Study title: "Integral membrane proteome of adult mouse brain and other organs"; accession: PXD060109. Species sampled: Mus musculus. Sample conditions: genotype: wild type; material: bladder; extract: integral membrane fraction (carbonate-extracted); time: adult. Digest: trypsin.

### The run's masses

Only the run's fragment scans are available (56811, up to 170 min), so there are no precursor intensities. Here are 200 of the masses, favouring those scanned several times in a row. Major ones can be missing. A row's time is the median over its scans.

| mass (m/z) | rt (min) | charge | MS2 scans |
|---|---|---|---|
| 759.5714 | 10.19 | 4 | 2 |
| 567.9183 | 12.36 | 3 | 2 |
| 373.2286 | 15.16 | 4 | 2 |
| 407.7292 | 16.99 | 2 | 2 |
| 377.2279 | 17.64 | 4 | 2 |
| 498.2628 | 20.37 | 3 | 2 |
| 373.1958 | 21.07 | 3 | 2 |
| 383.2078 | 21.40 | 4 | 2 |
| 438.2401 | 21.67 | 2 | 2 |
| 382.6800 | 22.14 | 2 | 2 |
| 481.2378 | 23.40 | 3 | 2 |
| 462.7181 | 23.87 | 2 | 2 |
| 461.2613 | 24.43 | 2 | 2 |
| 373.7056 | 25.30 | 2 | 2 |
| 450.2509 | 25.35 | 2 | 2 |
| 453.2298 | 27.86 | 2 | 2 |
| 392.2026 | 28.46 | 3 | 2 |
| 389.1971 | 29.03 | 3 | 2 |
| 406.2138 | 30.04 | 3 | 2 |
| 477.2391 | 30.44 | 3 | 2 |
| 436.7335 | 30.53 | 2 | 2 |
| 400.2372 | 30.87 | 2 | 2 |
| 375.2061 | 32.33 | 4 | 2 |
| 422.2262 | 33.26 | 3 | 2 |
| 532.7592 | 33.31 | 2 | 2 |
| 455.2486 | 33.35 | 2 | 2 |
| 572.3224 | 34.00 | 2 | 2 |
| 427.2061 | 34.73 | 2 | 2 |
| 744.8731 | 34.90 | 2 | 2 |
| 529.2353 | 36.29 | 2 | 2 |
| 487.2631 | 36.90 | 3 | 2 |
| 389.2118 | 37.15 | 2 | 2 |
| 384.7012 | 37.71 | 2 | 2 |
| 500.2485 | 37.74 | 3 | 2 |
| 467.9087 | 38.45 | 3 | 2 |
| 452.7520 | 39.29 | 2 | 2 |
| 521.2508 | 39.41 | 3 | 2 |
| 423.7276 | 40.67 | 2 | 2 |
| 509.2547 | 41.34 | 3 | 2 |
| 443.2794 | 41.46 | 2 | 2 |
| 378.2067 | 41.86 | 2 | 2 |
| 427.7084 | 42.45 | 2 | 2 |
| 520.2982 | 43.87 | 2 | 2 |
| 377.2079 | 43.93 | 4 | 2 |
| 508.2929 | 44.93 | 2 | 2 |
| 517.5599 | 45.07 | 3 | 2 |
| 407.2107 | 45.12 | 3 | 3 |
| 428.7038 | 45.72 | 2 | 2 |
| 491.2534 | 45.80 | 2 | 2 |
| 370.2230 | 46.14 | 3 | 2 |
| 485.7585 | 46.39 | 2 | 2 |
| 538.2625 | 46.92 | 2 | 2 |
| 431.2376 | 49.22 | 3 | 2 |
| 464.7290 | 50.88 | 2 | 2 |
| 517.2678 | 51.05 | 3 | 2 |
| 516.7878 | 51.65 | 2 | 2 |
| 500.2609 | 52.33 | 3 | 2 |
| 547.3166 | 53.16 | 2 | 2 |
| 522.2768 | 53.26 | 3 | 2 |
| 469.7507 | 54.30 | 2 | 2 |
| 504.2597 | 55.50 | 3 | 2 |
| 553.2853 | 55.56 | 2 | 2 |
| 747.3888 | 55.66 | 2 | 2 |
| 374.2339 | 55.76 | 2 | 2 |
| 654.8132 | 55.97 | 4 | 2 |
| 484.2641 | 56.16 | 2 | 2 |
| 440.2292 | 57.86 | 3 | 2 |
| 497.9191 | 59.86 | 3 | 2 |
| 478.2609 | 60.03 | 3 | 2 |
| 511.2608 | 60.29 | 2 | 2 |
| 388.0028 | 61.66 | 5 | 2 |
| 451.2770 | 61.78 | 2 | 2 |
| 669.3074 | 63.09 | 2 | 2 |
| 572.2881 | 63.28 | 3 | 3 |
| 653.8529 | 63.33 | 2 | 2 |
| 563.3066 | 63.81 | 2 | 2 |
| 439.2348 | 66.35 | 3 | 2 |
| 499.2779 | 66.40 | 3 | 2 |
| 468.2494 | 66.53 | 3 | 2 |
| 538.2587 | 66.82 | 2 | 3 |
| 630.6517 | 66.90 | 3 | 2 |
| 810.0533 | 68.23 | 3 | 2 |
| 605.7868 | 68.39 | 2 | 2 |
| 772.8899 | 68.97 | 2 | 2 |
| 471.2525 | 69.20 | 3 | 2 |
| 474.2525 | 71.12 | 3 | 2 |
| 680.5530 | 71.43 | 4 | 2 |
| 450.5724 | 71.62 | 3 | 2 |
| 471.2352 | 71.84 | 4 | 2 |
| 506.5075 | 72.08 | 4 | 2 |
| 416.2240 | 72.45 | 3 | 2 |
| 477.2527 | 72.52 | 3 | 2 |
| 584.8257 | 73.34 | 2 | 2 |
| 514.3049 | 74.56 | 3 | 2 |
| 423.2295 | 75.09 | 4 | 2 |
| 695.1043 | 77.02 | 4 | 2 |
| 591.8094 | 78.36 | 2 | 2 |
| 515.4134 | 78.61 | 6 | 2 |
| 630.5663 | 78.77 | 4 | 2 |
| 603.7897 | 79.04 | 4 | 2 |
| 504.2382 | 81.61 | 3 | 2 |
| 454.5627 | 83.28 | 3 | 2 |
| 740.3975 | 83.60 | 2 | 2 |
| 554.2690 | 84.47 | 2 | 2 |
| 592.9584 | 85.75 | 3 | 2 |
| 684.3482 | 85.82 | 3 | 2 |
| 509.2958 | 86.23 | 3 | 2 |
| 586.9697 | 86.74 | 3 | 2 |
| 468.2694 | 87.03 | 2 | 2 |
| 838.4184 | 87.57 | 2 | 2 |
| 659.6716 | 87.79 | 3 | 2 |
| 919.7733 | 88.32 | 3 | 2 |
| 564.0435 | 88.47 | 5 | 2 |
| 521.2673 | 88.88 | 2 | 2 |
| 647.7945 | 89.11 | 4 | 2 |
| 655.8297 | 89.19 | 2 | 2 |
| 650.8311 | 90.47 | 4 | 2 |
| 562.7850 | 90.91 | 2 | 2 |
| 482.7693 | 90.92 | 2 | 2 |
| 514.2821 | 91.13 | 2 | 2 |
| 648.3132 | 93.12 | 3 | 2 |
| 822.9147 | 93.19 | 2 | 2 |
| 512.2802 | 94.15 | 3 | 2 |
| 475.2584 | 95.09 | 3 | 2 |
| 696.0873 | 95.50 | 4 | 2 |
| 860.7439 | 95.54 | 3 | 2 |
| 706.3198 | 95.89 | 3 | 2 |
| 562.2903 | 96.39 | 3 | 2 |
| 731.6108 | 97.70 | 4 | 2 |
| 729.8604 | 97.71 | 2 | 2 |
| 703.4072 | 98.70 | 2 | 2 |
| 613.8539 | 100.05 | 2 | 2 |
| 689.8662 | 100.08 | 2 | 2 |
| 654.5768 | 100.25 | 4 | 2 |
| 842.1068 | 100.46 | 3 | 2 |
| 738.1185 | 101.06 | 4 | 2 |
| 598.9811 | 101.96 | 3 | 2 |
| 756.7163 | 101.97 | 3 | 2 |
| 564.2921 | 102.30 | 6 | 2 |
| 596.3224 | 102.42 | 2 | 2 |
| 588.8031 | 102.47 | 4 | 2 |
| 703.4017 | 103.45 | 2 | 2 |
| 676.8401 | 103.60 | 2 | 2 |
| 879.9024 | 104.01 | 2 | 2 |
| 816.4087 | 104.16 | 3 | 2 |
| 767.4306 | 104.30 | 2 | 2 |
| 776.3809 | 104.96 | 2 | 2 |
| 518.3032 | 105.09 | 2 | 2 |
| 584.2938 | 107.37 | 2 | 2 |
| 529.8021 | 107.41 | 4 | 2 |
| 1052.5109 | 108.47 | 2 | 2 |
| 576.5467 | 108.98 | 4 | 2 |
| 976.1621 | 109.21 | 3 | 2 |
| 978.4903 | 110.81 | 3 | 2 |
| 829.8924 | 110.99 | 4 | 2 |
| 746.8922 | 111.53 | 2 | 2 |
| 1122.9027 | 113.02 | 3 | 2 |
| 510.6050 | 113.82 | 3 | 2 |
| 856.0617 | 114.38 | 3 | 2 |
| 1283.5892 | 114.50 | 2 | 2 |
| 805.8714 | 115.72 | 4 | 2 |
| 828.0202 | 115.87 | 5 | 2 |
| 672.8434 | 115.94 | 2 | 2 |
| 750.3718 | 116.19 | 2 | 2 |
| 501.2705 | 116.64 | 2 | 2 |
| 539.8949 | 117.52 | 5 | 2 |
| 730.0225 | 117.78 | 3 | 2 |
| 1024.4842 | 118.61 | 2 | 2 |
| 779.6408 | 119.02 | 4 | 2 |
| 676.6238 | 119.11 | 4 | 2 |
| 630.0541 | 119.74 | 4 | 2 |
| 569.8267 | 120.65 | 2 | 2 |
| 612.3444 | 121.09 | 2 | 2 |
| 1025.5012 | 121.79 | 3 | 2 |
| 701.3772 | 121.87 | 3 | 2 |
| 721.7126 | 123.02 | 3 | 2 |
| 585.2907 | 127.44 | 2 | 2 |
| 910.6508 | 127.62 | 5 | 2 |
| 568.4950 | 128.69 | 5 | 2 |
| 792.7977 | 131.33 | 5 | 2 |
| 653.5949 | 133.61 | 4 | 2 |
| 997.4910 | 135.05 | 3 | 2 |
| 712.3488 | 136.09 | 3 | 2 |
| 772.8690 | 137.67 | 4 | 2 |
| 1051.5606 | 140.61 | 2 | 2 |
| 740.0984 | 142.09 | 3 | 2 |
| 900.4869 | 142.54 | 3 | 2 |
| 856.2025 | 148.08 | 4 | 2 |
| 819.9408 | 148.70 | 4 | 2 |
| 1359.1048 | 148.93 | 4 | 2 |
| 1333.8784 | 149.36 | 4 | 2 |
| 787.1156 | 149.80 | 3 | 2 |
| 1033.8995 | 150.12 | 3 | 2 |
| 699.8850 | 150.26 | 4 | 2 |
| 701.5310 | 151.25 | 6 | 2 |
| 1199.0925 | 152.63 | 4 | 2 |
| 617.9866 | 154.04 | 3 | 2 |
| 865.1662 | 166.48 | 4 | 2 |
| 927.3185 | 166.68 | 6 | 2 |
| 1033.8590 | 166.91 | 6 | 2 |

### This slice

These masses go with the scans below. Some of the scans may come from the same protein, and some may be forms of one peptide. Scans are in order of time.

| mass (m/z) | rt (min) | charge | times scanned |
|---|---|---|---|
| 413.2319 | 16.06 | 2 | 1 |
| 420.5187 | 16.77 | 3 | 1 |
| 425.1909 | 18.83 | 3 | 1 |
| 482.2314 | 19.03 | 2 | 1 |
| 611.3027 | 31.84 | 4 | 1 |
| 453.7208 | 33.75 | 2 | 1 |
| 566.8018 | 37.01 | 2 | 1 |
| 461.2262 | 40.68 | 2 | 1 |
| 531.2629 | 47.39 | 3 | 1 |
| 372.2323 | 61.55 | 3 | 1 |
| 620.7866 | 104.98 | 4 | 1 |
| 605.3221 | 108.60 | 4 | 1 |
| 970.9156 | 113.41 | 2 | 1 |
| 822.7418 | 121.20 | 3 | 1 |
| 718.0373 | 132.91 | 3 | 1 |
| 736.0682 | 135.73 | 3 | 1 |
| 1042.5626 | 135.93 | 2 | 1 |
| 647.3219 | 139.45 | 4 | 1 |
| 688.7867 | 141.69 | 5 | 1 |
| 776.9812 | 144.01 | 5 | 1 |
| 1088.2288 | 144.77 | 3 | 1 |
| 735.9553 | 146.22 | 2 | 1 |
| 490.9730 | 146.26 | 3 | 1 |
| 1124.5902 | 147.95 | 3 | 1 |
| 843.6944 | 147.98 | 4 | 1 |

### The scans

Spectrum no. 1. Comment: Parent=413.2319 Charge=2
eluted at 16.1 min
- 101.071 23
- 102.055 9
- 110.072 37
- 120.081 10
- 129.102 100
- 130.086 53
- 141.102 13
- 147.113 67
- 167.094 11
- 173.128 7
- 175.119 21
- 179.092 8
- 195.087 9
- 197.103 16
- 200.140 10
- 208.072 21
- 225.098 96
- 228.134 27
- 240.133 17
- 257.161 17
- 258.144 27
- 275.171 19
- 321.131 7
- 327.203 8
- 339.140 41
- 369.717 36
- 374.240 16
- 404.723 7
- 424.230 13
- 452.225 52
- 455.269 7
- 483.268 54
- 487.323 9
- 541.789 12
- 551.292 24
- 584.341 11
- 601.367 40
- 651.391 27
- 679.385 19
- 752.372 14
Identified fragments: 147.113 y1 +K | 275.171 y2 +Q | 374.240 y3 +V | 487.323 y4 +I | 601.367 y5 +N | 369.717 y6(2+) +H | 225.098 b2 +SH | 339.140 b3 +N | 452.225 b4 +I | 551.292 b5 +V | 129.102 y1-18 | 130.086 y1-17 | 257.161 y2-18 | 258.144 y2-17 | 584.341 y5-17 | 321.131 b3-18 | 197.103 a2 | 424.230 a4 | 404.723 precursor-17(2+) | 200.140 int(NI-28) | 228.134 int(NI) | 327.203 int(NIV) | 101.071 imm(Q) | 110.072 imm(H)
Matches: {"SHNIVQK": "99%"}

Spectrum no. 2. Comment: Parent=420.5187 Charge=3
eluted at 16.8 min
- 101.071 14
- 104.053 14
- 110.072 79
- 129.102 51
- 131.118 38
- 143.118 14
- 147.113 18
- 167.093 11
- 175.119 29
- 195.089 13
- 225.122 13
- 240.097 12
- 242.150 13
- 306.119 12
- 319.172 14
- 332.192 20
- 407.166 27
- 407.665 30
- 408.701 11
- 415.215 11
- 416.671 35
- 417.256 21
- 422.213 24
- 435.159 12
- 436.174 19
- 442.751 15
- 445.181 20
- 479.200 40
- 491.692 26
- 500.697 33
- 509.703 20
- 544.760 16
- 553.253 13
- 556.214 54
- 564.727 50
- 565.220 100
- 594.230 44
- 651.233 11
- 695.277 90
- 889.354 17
Identified fragments: 175.119 y1 +R | 319.172 y3 +SG | 479.200 y4 +C(cam) | 594.230 y5 +D | 695.277 y6 +T | 416.671 y7(2+) +H | 889.354 y8 +G | 445.181 y8(2+) | 509.703 y9(2+) +E | 242.150 b2 +LQ | 407.665 y7-18(2+) | 436.174 y8-18(2+) | 500.697 y9-18(2+) | 564.727 y10-18(2+) | 565.220 y10-17(2+) | 225.122 b2-17 | 167.093 int(GH-28) | 195.089 int(GH) | 101.071 imm(Q) | 110.072 imm(H)
Matches: {"LQEGHTDC(cam)SGR": "99%"}

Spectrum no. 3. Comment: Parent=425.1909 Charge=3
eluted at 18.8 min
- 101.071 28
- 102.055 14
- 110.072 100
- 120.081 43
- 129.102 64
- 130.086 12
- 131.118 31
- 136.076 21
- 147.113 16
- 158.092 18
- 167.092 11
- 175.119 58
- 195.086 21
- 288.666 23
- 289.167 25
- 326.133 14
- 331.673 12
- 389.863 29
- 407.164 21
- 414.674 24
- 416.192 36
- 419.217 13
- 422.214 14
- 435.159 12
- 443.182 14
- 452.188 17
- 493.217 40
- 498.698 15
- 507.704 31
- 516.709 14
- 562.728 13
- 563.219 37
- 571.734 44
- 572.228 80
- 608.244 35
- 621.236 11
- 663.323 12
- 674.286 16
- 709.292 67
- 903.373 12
Against scan 2, this peptide measures about 14.02 Da heavier. Shared peaks include that scan's y1. Moved by the same mass, divided by the ion's charge: scan 2's y4 to 493.217, y5 to 608.244, y6 to 709.292, y8 to 903.373, y8(2+) to 452.188.
Identified fragments: 175.119 y1 +R | 493.217 y4 +C(pam)SG | 608.244 y5 +D | 709.292 y6 +T | 903.373 y8 +GH | 452.188 y8(2+) | 516.709 y9(2+) +E | 158.092 y1-17 | 414.674 y7-18(2+) | 443.182 y8-18(2+) | 507.704 y9-18(2+) | 571.734 y10-18(2+) | 572.228 y10-17(2+) | 167.092 int(GH-28) | 195.086 int(GH) | 101.071 imm(Q) | 102.055 imm(E) | 110.072 imm(H)
Matches: {"LQEGHTDC(pam)SGR": "70%"}

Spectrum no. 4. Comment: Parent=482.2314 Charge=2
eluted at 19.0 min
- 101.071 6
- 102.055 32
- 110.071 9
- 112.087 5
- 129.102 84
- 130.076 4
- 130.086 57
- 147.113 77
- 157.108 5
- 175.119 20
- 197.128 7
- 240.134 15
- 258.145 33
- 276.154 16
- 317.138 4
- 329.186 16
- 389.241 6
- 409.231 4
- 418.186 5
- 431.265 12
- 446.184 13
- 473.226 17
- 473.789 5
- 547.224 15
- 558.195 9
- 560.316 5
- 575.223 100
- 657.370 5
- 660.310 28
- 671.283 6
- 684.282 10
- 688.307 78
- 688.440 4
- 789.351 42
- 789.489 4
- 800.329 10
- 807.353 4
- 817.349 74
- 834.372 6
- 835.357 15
Identified fragments: 147.113 y1 +K | 276.154 y2 +E | 389.241 y3 +L | 807.353 y6 +C(cam)EE | 317.138 b2 +RC(cam) | 446.184 b3 +E | 575.223 b4 +E | 688.307 b5 +L | 817.349 b6 +E | 129.102 y1-18 | 130.086 y1-17 | 258.145 y2-18 | 558.195 b4-17 | 671.283 b5-17 | 800.329 b6-17 | 418.186 a3 | 547.224 a4 | 660.310 a5 | 789.351 a6 | 473.226 precursor-18(2+) | 102.055 imm(E) | 112.087 imm(R-17)
Matches: {"RC(cam)EELEK": "99%"}

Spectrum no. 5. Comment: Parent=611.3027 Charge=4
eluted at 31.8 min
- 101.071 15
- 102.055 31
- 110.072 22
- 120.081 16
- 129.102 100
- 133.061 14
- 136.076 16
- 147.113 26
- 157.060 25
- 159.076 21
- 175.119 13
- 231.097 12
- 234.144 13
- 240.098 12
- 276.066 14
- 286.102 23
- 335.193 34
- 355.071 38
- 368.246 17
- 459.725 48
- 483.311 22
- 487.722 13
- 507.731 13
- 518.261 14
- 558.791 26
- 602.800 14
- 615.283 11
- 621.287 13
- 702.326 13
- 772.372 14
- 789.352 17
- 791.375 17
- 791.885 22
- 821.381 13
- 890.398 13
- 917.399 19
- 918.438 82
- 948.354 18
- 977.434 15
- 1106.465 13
Identified fragments: 175.119 y1 +R | 615.283 y4 +YNY | 702.326 y5 +S | 789.352 y6 +S | 890.398 y7 +T | 977.434 y8 +S | 1106.465 y9 +E | 791.375 y13(2+) | 518.261 b14(3+) | 102.055 imm(E) | 110.072 imm(H) | 136.076 imm(Y)
Matches: {"KTEEGTSKPLKHESTSSYNYR": "90%"}

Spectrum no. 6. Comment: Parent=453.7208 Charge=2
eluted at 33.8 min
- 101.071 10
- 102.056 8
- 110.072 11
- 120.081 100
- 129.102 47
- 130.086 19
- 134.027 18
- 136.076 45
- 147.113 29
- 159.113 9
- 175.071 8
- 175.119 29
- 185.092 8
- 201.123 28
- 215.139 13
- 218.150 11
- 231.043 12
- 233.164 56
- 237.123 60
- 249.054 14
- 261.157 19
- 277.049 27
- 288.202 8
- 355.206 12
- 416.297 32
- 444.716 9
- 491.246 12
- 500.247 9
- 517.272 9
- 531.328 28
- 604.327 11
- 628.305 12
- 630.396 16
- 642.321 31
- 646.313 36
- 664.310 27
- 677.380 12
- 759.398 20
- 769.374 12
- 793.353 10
Identified fragments: 175.119 y1 +R | 664.310 y5 | 793.353 y6 +E | 215.139 a2 | 444.716 precursor-18(2+) | 102.056 imm(E)
Matches: {"IETEVC(cam)R": "80%"}

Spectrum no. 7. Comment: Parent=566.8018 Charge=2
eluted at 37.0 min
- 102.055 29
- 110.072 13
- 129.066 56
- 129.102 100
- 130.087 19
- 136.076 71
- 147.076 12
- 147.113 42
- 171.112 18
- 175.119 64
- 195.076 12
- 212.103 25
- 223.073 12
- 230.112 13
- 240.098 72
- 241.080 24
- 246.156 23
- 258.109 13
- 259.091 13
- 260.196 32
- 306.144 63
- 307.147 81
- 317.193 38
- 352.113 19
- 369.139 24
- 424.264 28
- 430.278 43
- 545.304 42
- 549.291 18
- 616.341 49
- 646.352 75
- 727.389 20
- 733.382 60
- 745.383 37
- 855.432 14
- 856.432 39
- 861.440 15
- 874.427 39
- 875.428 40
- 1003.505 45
Identified fragments: 175.119 y1 +R | 646.352 y6 | 733.382 y7 +S | 861.440 y8 +Q | 171.112 b2 +LG
Matches: {"LGTQSPSTSVR": "99%"}
Probably mixed in: EQEEADIAAR, charge 2, m/z 566.27; its peaks: 246.156 y2 | 258.109 b2 | 317.193 y3 | 430.278 y4 | 545.304 y5 | 616.341 y6 | 745.383 y7 | 874.427 y8

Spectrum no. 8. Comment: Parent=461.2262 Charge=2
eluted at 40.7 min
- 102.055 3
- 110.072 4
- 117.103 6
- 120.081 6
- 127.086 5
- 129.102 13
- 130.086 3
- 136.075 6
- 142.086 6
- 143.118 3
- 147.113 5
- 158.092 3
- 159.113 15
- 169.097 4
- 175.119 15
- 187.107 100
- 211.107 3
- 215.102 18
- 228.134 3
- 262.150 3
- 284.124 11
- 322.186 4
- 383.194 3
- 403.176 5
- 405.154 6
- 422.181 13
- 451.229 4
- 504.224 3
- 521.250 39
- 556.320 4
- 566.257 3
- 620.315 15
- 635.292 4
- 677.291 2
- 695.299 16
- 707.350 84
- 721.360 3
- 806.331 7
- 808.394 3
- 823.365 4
Identified fragments: 175.119 y1 +R | 262.150 y2 +S | 422.181 y3 +C(cam) | 521.250 y4 +V | 620.315 y5 +V | 707.350 y6 +S | 215.102 b2 +DV | 158.092 y1-17 | 405.154 y3-17 | 504.224 y4-17 | 284.124 b3-18 | 383.194 b4-18 | 187.107 a2
Matches: {"DVSVVC(cam)SR": "99%"}

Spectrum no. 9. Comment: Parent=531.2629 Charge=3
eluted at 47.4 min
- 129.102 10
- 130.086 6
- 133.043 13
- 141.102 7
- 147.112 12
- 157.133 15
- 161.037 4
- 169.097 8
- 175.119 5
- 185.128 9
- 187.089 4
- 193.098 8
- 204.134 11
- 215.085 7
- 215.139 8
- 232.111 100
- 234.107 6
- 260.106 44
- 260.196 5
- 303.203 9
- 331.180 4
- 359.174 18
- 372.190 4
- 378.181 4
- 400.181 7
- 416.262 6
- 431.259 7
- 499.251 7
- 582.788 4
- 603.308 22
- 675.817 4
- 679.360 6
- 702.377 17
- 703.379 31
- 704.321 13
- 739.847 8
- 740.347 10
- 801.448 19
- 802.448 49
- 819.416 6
Identified fragments: 147.112 y1 +K | 260.196 y2 +L | 582.788 y10(2+) | 675.817 y12(2+) +GE | 739.847 y14(2+) +AG | 185.128 b2 +LA | 129.102 y1-18 | 130.086 y1-17 | 157.133 a2 | 133.043 imm(C(cam)) | 740.347 y14(2+)+i
Matches: {"LAGGESSC(cam)EGRVELK": "90%"}

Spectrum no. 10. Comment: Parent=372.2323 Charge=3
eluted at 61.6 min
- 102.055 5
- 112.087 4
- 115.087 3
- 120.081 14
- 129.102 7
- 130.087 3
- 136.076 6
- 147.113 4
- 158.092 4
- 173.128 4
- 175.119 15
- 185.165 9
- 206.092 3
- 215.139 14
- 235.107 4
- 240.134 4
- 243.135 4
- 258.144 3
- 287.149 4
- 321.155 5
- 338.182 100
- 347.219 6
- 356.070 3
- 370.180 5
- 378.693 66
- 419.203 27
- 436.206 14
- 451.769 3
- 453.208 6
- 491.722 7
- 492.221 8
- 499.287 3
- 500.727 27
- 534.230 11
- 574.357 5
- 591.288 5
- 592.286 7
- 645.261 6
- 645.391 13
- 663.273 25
Identified fragments: 147.113 y1 +K | 574.357 y5 | 645.391 y6 +A | 451.769 y9(2+) +GSI | 129.102 y1-18 | 130.087 y1-17 | 258.144 y2-18 | 185.165 a2 | 102.055 imm(E)
Matches: {"VLGSIAGKLEK": "90%"}

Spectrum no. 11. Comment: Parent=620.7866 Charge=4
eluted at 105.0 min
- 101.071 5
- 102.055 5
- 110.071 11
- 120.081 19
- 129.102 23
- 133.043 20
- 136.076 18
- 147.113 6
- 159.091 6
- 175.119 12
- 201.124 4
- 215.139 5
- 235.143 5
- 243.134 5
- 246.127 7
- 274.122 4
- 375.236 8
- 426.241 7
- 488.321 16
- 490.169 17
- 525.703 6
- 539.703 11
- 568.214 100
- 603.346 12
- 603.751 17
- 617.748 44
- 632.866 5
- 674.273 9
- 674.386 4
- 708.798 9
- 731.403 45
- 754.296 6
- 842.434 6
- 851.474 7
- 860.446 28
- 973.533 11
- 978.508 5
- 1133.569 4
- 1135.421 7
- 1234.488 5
Identified fragments: 175.119 y1 +R | 375.236 y3 +SL | 488.321 y4 +L | 603.346 y5 +D | 674.386 y6 +A | 731.403 y7 +G | 860.446 y8 +E | 973.533 y9 +L | 1133.569 y10 +C(cam) | 490.169 b8(2+) | 539.703 b9(2+) +V | 1135.421 b10 +G | 568.214 b10(2+) | 1234.488 b11 +V | 617.748 b11(2+) | 842.434 y8-18 | 201.124 int(LS) | 215.139 int(LE-28) | 243.134 int(LE) | 246.127 int(IC(cam)-28) | 274.122 int(IC(cam)) | 102.055 imm(E) | 110.071 imm(H) | 133.043 imm(C(cam))
Matches: {"HNC(cam)DHAEDVGVIC(cam)LEGADLSLR": "99%"}

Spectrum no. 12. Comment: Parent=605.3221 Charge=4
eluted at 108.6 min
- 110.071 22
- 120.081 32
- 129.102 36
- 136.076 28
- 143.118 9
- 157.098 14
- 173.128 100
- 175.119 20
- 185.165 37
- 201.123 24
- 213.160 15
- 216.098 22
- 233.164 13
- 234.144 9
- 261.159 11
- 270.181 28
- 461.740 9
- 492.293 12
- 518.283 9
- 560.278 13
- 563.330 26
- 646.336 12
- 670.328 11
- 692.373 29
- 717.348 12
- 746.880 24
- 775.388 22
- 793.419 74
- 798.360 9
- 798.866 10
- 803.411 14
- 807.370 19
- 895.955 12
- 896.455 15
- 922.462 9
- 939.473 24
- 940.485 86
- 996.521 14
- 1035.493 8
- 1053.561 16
Identified fragments: 1035.493 y8 | 746.880 y12(2+) | 803.411 y13(2+) +L | 895.955 y15(2+) +GQ | 939.473 y16(2+) +S | 213.160 b2 +LV | 129.102 y1-18 | 775.388 y6-17 | 996.521 b10-17 | 185.165 a2 | 896.455 y15(2+)+i
Matches: {"LVTNLSGQLSELKDQMTEQRK": "90%"}

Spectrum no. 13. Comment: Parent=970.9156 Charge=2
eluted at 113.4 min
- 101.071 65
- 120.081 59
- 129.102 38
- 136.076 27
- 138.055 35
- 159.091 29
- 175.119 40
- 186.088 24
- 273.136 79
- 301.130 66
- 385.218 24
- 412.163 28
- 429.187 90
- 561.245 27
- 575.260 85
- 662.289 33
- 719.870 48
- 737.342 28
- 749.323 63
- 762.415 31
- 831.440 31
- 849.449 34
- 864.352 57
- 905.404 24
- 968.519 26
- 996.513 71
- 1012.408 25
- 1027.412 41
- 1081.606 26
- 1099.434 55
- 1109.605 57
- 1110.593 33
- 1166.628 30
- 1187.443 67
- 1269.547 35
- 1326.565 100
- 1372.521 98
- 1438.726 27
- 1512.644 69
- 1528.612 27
Identified fragments: 737.342 y6 | 1012.408 y8 +C(cam)D | 1099.434 y9 +S | 1269.547 y11 +GL | 1326.565 y12 +G | 1512.644 y13 +W | 301.130 b2 +NW | 429.187 b3 +Q | 129.102 y1-18 | 412.163 b3-17 | 1187.443 b10-17 | 273.136 a2 | 101.071 imm(Q) | 120.081 imm(F) | 159.091 imm(W)
Matches: {"NWQWGGLSC(cam)DNFEEAK": "90%"}

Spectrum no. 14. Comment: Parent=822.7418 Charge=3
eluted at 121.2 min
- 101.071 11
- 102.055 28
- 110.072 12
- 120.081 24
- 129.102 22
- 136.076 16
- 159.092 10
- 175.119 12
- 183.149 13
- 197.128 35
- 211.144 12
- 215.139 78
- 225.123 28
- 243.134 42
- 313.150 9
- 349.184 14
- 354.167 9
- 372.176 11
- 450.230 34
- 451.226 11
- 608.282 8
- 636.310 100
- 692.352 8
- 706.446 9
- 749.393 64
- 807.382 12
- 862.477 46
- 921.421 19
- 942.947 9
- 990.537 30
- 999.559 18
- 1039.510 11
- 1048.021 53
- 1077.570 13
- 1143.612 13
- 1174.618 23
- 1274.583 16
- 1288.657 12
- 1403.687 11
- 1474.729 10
Identified fragments: 175.119 y1 +R | 349.184 y3 +SS | 450.230 y4 +T | 636.310 y5 +W | 749.393 y6 +I | 862.477 y7 +L | 990.537 y8 +Q | 1077.570 y9 +S | 1174.618 y10 +P | 1288.657 y11 +N | 1403.687 y12 +D | 1474.729 y13 +A | 942.947 y16(2+) +LC(cam)H | 1048.021 y18(2+) +PL | 243.134 b2 +EL | 372.176 b3 +E | 1039.510 y18-17(2+) | 225.123 b2-18 | 354.167 b3-18 | 1274.583 b11-18 | 102.055 a1 | 215.139 a2 | 183.149 int(PL-28) | 211.144 int(PL) | 313.150 int(PSQ) | 692.352 int(PLLC(cam)HA) | 101.071 imm(Q) | 110.072 imm(H) | 159.092 imm(W)
Matches: {"ELEPLLC(cam)HADNPSQLIWTSSR": "99%"}

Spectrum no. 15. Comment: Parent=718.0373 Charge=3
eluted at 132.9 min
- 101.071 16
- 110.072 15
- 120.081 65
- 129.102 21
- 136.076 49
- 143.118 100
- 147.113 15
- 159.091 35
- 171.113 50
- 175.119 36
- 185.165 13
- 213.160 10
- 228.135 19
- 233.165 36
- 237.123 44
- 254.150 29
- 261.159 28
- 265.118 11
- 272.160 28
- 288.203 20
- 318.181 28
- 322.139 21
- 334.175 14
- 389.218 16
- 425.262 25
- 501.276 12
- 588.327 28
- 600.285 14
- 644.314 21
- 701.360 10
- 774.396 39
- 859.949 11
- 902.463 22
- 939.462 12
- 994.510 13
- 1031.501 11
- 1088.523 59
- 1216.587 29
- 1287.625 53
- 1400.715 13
Identified fragments: 175.119 y1 +R | 288.203 y2 +L | 425.262 y3 +H | 588.327 y4 +Y | 774.396 y5 +W | 902.463 y6 +Q | 1031.501 y7 +E | 1088.523 y8 +G | 1216.587 y9 +Q | 1287.625 y10 +A | 644.314 y10(2+) | 1400.715 y11 +I | 171.113 b2 +GL | 272.160 b3 +T | 600.285 y9-17(2+) | 254.150 b3-18 | 143.118 a2 | 233.165 int(IF-28) | 237.123 int(TY-28) | 261.159 int(IF) | 265.118 int(TY) | 318.181 int(GIF) | 322.139 int(TYG) | 334.175 int(YGI) | 101.071 imm(Q) | 110.072 imm(H) | 120.081 imm(F) | 136.076 imm(Y) | 159.091 imm(W)
Matches: {"GLTYGIFIAQGEQWYHLR": "99%"}

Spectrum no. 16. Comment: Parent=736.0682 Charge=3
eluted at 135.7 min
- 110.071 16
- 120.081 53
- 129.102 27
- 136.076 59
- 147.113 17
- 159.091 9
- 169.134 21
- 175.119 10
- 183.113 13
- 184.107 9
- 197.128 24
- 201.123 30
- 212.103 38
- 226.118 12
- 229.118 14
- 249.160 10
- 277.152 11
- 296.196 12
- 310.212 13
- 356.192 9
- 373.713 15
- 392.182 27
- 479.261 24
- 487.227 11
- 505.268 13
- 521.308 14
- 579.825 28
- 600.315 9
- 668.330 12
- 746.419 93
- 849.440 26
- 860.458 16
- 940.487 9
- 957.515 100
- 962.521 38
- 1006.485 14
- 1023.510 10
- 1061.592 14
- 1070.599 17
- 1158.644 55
Identified fragments: 147.113 y1 +K | 521.308 y4 +FNL | 746.419 y6 +PQ | 373.713 y6(2+) | 860.458 y7 +N | 957.515 y8 +P | 479.261 y8(2+) | 1070.599 y9 +L | 229.118 b2 +LD | 392.182 b3 +Y | 505.268 b4 +L | 668.330 b5 +Y | 1023.510 b9 | 129.102 y1-18 | 940.487 y8-17 | 1006.485 b9-17 | 201.123 a2 | 184.107 int(PN-28) | 212.103 int(PN) | 226.118 int(PQ) | 249.160 int(YL-28) | 277.152 int(YL) | 356.192 int(LNAG) | 487.227 int(NPQF) | 600.315 int(PQFNL) | 120.081 imm(F) | 136.076 imm(Y)
Matches: {"LDYLYLNAGILPNPQFNLK": "99%"}
Probably mixed in: ISLPVILMDETLK, charge 2, m/z 736.43; its peaks: 849.440 y7 | 962.521 y8 | 1061.592 y9 | 1158.644 y10

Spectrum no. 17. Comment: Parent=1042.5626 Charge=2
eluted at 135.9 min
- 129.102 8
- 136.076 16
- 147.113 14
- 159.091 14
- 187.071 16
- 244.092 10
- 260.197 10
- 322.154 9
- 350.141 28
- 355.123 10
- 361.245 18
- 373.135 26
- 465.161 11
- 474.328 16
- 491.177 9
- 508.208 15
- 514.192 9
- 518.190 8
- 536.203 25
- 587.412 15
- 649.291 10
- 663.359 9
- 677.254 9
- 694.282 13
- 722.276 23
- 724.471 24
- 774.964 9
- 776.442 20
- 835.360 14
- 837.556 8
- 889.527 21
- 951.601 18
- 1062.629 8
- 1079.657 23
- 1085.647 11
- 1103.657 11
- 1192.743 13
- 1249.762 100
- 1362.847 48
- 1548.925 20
Identified fragments: 147.113 y1 +K | 260.197 y2 +L | 361.245 y3 +T | 474.328 y4 +L | 587.412 y5 +L | 724.471 y6 +H | 837.556 y7 +L | 951.601 y8 +N | 1079.657 y9 +Q | 1192.743 y10 +L | 1249.762 y11 +G | 1362.847 y12 +L | 1548.925 y13 +W | 774.964 y13(2+) | 187.071 b2 +AD | 244.092 b3 +G | 373.135 b4 +E | 536.203 b5 +Y | 722.276 b6 +W | 835.360 b7 +L | 129.102 y1-18 | 1062.629 y9-17 | 355.123 b4-18 | 518.190 b5-18 | 694.282 a6 | 465.161 int(DGEY) | 136.076 imm(Y) | 159.091 imm(W)
Matches: {"ADGEYWLGLQNLHLLTLK": "99%"}

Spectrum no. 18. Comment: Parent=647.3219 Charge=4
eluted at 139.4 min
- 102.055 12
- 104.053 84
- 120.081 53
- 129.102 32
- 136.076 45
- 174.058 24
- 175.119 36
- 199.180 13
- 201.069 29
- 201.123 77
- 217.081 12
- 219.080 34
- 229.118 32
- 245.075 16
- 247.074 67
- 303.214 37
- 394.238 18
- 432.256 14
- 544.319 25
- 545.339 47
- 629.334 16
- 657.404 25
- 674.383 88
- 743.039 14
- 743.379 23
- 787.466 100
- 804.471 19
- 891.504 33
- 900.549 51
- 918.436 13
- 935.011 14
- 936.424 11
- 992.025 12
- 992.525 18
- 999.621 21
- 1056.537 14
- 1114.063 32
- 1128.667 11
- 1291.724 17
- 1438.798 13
Identified fragments: 175.119 y1 +R | 303.214 y2 +K | 432.256 y3 +E | 545.339 y4 +L | 674.383 y5 +E | 787.466 y6 +L | 394.238 y6(2+) | 900.549 y7 +L | 999.621 y8 +V | 1128.667 y9 +E | 1291.724 y10 +Y | 1438.798 y11 +F | 992.025 y16(2+) | 1056.537 y17(2+) +E | 1114.063 y18(2+) +D | 743.039 y18(3+) | 247.074 b2 +MD | 219.080 a2 | 201.123 int(DI-28) | 217.081 int(DT) | 229.118 int(DI) | 245.075 int(DE) | 102.055 imm(E) | 104.053 imm(M) | 120.081 imm(F) | 136.076 imm(Y) | 743.379 y18(3+)+i | 992.525 y16(2+)+i
Matches: {"MDIDEDTAEKFYEVLLELEKR": "99%"}

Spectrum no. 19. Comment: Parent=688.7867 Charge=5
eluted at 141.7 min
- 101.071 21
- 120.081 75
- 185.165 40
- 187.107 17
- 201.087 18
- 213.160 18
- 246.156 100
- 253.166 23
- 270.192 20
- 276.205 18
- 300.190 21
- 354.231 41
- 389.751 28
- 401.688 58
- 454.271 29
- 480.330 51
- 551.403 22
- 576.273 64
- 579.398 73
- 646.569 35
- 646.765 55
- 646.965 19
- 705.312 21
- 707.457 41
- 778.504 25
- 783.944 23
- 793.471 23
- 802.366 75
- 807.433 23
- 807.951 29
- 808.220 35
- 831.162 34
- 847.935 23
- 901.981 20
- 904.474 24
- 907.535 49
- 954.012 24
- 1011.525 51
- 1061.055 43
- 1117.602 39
Identified fragments: 246.156 y2 +AR | 576.273 y5 +NTD | 705.312 y6 +E | 802.366 y7 +P | 401.688 y7(2+) | 847.935 y14(2+) | 904.474 y15(2+) +L | 954.012 y16(2+) +V | 1011.525 y17(2+) +D | 1061.055 y18(2+) +V | 1117.602 y19(2+) +L | 807.433 y21(3+) +SV | 270.192 b2 +LR | 480.330 b4 +PL | 579.398 b5 +V | 707.457 b6 +Q | 354.231 b6(2+) | 389.751 b7(2+) +A | 907.535 b8 +E | 454.271 b8(2+) | 793.471 b21(3+) | 831.162 b22(3+) +L | 253.166 b2-17 | 551.403 a5 | 185.165 int(LV-28) | 187.107 int(SV) | 201.087 int(AE) | 213.160 int(LV) | 300.190 int(LSV) | 101.071 imm(Q) | 120.081 imm(F)
Matches: {"LRPLVQAELSVLVDVLHRPELLFPENTDAR": "99%"}

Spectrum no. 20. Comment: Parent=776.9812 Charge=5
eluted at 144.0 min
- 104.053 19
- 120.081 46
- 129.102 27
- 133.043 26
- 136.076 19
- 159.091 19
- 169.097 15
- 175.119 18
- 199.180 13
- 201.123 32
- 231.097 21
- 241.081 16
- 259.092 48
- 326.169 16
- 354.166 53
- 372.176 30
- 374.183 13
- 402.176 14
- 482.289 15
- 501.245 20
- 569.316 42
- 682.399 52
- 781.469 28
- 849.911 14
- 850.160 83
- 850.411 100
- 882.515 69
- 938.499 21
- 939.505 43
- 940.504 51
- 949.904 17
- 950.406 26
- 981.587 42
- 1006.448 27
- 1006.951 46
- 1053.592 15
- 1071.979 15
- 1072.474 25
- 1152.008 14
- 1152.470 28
Identified fragments: 175.119 y1 +R | 569.316 y5 | 682.399 y6 +L | 781.469 y7 +V | 882.515 y8 +T | 981.587 y9 +V | 259.092 b2 +EE | 372.176 b3 +L | 241.081 b2-18 | 354.166 b3-18 | 231.097 a2 | 104.053 imm(M) | 133.043 imm(C(cam))
Matches: {"EELLPAEETEQDKEHTC(cam)ETLLMC(cam)IVTVLSHGLR": "90%"}

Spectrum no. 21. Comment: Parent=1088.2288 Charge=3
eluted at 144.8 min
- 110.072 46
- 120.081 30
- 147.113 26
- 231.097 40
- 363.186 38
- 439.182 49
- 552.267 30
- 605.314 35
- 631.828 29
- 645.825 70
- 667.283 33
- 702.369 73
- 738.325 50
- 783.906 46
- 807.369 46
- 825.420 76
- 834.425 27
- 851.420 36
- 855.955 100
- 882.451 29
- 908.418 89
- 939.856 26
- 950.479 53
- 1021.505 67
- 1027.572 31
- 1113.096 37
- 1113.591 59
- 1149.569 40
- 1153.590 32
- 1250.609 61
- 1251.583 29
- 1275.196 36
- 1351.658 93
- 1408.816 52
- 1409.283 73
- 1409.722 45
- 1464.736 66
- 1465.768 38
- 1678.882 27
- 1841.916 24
Identified fragments: 147.113 y1 +K | 363.186 y3 +SE | 605.314 y5 +EL | 807.369 y7 +SD | 908.418 y8 +T | 1021.505 y9 +L | 1149.569 y10 +Q | 1250.609 y11 +T | 1351.658 y12 +T | 1464.736 y13 +L | 1678.882 y15 +TI | 1841.916 y16 +Y | 439.182 b4-17 | 552.267 b5-17 | 667.283 b6-17 | 738.325 b7-17 | 851.420 b8-17 | 950.479 b9-17 | 1153.590 b11-18 | 645.825 b12-18(2+) | 702.369 b13-18(2+) | 783.906 b14-18(2+) | 834.425 b15-18(2+) | 1113.096 b20-17(2+) | 231.097 int(TE) | 110.072 imm(H) | 120.081 imm(F) | 1113.591 b20-17(2+)+i
Matches: {"QPTELDALVFGHLYTILTTQLTSDELSEK": "90%"}

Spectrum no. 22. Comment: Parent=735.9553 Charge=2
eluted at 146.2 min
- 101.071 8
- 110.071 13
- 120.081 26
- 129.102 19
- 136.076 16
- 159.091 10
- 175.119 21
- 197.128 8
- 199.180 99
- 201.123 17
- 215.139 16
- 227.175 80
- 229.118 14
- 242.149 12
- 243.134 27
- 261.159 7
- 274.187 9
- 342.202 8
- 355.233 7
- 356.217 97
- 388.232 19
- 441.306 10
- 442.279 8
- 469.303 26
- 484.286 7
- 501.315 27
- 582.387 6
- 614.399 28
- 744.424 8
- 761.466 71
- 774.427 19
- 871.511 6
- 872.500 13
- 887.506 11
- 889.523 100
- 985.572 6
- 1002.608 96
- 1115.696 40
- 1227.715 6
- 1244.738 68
Identified fragments: 175.119 y1 +R | 274.187 y2 +V | 388.232 y3 +N | 501.315 y4 +L | 614.399 y5 +I | 761.466 y6 +F | 889.523 y7 +Q | 1002.608 y8 +L | 1115.696 y9 +I | 1244.738 y10 +E | 227.175 b2 +II | 356.217 b3 +E | 469.303 b4 +I | 582.387 b5 +L | 484.286 y4-17 | 872.500 y7-17 | 1227.715 y10-17 | 199.180 a2 | 441.306 a4 | 215.139 int(IE-28) | 242.149 int(LQ) | 243.134 int(IE) | 261.159 int(FI) | 355.233 int(ILQ) | 101.071 imm(Q) | 120.081 imm(F)
Matches: {"IIEILQFILNVR": "50%", "ILEILQFILNVR": "50%"}
Probably mixed in: DILFLFDGSVNVLGQFPAVR, charge 3, m/z 736.40; its peaks: 229.118 b2 | 342.202 b3 | 442.279 y4 | 774.427 y7 | 887.506 y8

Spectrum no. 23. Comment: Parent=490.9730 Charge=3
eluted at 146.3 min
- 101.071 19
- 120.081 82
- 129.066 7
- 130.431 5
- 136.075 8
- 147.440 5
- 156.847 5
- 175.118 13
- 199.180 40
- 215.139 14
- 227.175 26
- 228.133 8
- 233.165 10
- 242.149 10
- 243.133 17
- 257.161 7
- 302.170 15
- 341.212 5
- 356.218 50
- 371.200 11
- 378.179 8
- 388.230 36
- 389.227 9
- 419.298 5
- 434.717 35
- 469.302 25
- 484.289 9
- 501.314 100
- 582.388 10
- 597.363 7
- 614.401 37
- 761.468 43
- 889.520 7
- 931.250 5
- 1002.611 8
Identified fragments: 175.118 y1 +R | 388.230 y3 +NV | 501.314 y4 +L | 614.401 y5 +I | 761.468 y6 +F | 889.520 y7 +Q | 1002.611 y8 +L | 227.175 b2 +II | 356.218 b3 +E | 469.302 b4 +I | 582.388 b5 +L | 257.161 y2-17 | 371.200 y3-17 | 484.289 y4-17 | 199.180 a2 | 215.139 int(IE-28) | 228.133 int(LN) | 242.149 int(LQ) | 243.133 int(IE) | 101.071 imm(Q) | 120.081 imm(F)
Matches: {"IIEILQFILNVR": "50%", "ILEILQFILNVR": "50%"}

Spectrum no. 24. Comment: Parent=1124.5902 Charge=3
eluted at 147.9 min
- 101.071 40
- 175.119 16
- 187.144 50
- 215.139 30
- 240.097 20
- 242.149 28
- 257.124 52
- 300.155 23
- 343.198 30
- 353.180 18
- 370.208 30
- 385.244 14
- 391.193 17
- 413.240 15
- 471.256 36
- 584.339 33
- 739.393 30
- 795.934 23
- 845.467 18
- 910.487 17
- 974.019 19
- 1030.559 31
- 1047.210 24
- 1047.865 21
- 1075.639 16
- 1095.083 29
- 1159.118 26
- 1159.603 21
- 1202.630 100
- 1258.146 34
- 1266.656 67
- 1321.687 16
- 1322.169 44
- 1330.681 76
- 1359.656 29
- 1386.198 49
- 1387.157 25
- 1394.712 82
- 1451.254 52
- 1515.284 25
Identified fragments: 175.119 y1 +R | 1075.639 y9 | 739.393 y13(2+) | 795.934 y14(2+) +L | 845.467 y15(2+) +V | 974.019 y17(2+) +QE | 1030.559 y18(2+) +L | 1095.083 y19(2+) +E | 1159.118 y20(2+) +Q | 1202.630 y21(2+) +S | 1266.656 y22(2+) +Q | 1330.681 y23(2+) +Q | 1394.712 y24(2+) +Q | 1451.254 y25(2+) +L | 1515.284 y26(2+) +Q | 215.139 b2 +TL | 343.198 b3 +Q | 471.256 b4 +Q | 584.339 b5 +L | 1258.146 y22-17(2+) | 1321.687 y23-18(2+) | 1322.169 y23-17(2+) | 1386.198 y24-17(2+) | 187.144 a2 | 242.149 int(LQ) | 257.124 int(QQ) | 300.155 int(LGE) | 370.208 int(LQQ) | 101.071 imm(Q)
Matches: {"TLQQLQQQSQELQEVLGETDRFLSQVLGR": "99%"}

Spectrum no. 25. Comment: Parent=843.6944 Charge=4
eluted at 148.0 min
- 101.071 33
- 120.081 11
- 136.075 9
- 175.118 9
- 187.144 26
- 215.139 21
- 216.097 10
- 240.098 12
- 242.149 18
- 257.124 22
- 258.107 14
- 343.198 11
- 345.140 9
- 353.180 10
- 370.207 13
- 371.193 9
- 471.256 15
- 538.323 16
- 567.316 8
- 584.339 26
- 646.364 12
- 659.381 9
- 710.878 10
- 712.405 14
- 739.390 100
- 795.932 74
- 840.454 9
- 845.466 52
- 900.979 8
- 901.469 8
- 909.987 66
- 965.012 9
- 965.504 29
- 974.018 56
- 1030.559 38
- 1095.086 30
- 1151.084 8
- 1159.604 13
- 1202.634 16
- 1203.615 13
The same neutral mass as scan 24, in a different charge state and at about the same time. Shared peaks include scan 24's y1, y13(2+), y14(2+), y15(2+), y17(2+), y18(2+), y19(2+) and y21(2+).
Identified fragments: 175.118 y1 +R | 659.381 y6 | 538.323 y9(2+) +RFL | 646.364 y11(2+) +TD | 710.878 y12(2+) +E | 739.390 y13(2+) +G | 795.932 y14(2+) +L | 845.466 y15(2+) +V | 909.987 y16(2+) +E | 974.018 y17(2+) +Q | 1030.559 y18(2+) +L | 1095.086 y19(2+) +E | 1202.634 y21(2+) +SQ | 215.139 b2 +TL | 343.198 b3 +Q | 471.256 b4 +Q | 584.339 b5 +L | 712.405 b6 +Q | 840.454 b7 +Q | 900.979 y16-18(2+) | 901.469 y16-17(2+) | 965.012 y17-18(2+) | 965.504 y17-17(2+) | 567.316 b5-17 | 187.144 a2 | 216.097 int(QS) | 240.098 int(QE-18) | 242.149 int(LQ) | 257.124 int(QQ) | 258.107 int(QE) | 345.140 int(SQE) | 353.180 int(QEL-18) | 370.207 int(LQQ) | 371.193 int(QEL) | 101.071 imm(Q) | 120.081 imm(F)
Matches: {"TLQQLQQQSQELQEVLGETDRFLSQVLGR": "99%"}

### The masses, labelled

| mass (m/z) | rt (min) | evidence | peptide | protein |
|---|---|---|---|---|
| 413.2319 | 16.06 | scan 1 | SHNIVQK | Itpr1 |
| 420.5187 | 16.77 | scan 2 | LQEGHTDC(cam)SGR | Cd163 |
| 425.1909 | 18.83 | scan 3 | LQEGHTDC(pam)SGR (uncertain) | Cd163, if the peptide is right |
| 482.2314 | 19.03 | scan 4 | RC(cam)EELEK | Tcirg1 |
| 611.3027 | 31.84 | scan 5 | KTEEGTSKPLKHESTSSYNYR | Itpr1 |
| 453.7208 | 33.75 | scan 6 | IETEVC(cam)R (uncertain) | Zw10, if the peptide is right |
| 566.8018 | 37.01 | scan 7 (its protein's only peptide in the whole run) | LGTQSPSTSVR | Itpkb (rests on one peptide) |
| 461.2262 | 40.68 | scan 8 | DVSVVC(cam)SR | Cd163 |
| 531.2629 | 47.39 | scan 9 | LAGGESSC(cam)EGRVELK | Cd163 |
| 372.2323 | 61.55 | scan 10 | VLGSIAGKLEK | Itpr1 |
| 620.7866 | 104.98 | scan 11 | HNC(cam)DHAEDVGVIC(cam)LEGADLSLR | Cd163 |
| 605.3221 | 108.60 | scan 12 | LVTNLSGQLSELKDQMTEQRK | Itpr1 |
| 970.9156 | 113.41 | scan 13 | NWQWGGLSC(cam)DNFEEAK | Cd163 |
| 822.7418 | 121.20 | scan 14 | ELEPLLC(cam)HADNPSQLIWTSSR | Hsd17b7 |
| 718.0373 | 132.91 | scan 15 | GLTYGIFIAQGEQWYHLR | Cyp27a1 |
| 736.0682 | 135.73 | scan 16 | LDYLYLNAGILPNPQFNLK | Hsd17b7 |
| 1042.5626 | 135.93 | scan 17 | ADGEYWLGLQNLHLLTLK | Mfap4 |
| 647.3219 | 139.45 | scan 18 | MDIDEDTAEKFYEVLLELEKR | Hsd17b7 |
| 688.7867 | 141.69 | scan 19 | LRPLVQAELSVLVDVLHRPELLFPENTDAR | Itpr1 |
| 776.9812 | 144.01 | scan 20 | EELLPAEETEQDKEHTC(cam)ETLLMC(cam)IVTVLSHGLR | Itpr1 |
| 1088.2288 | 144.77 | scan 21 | QPTELDALVFGHLYTILTTQLTSDELSEK | Mtx2 |
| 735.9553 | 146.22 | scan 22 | IIEILQFILNVR (I or L uncertain) | Itpr1 (or a close relative) |
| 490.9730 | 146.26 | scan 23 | IIEILQFILNVR (I or L uncertain) | Itpr1 (or a close relative) |
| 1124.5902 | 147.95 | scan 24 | TLQQLQQQSQELQEVLGETDRFLSQVLGR | Tcirg1 |
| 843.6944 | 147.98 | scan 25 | TLQQLQQQSQELQEVLGETDRFLSQVLGR | Tcirg1 |

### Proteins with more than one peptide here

- Scans 1, 5, 10, 12, 19, 20, 22 and 23: 7 peptides of Inositol 1,4,5-trisphosphate-gated calcium channel ITPR1 (Itpr1, P11881). These scans cover residues 452-462, 974-985, 1154-1174, 1565-1571, 1614-1643, 2511-2543 and 2707-2727 of its 2749 residues. 1 of the peptides could also come from a close relative.
- Scans 2, 8, 9, 11 and 13: 5 peptides of Scavenger receptor cysteine-rich type 1 protein M130 (Cd163, Q2VLH6). These scans cover residues 245-266, 453-468, 571-578, 584-598 and 932-942 of its 1121 residues. Scan 3 may belong here too.
- Scans 4, 24 and 25: 2 peptides of V-type proton ATPase subunit a (Tcirg1, Q9JHF5). These scans cover residues 57-63 and 257-285 of its 834 residues.
- Scans 14, 16 and 18: 3 peptides of 3-keto-steroid reductase/17-beta-hydroxysteroid dehydrogenase 7 (Hsd17b7, O88736). These scans cover residues 84-102, 152-172 and 302-322 of its 334 residues.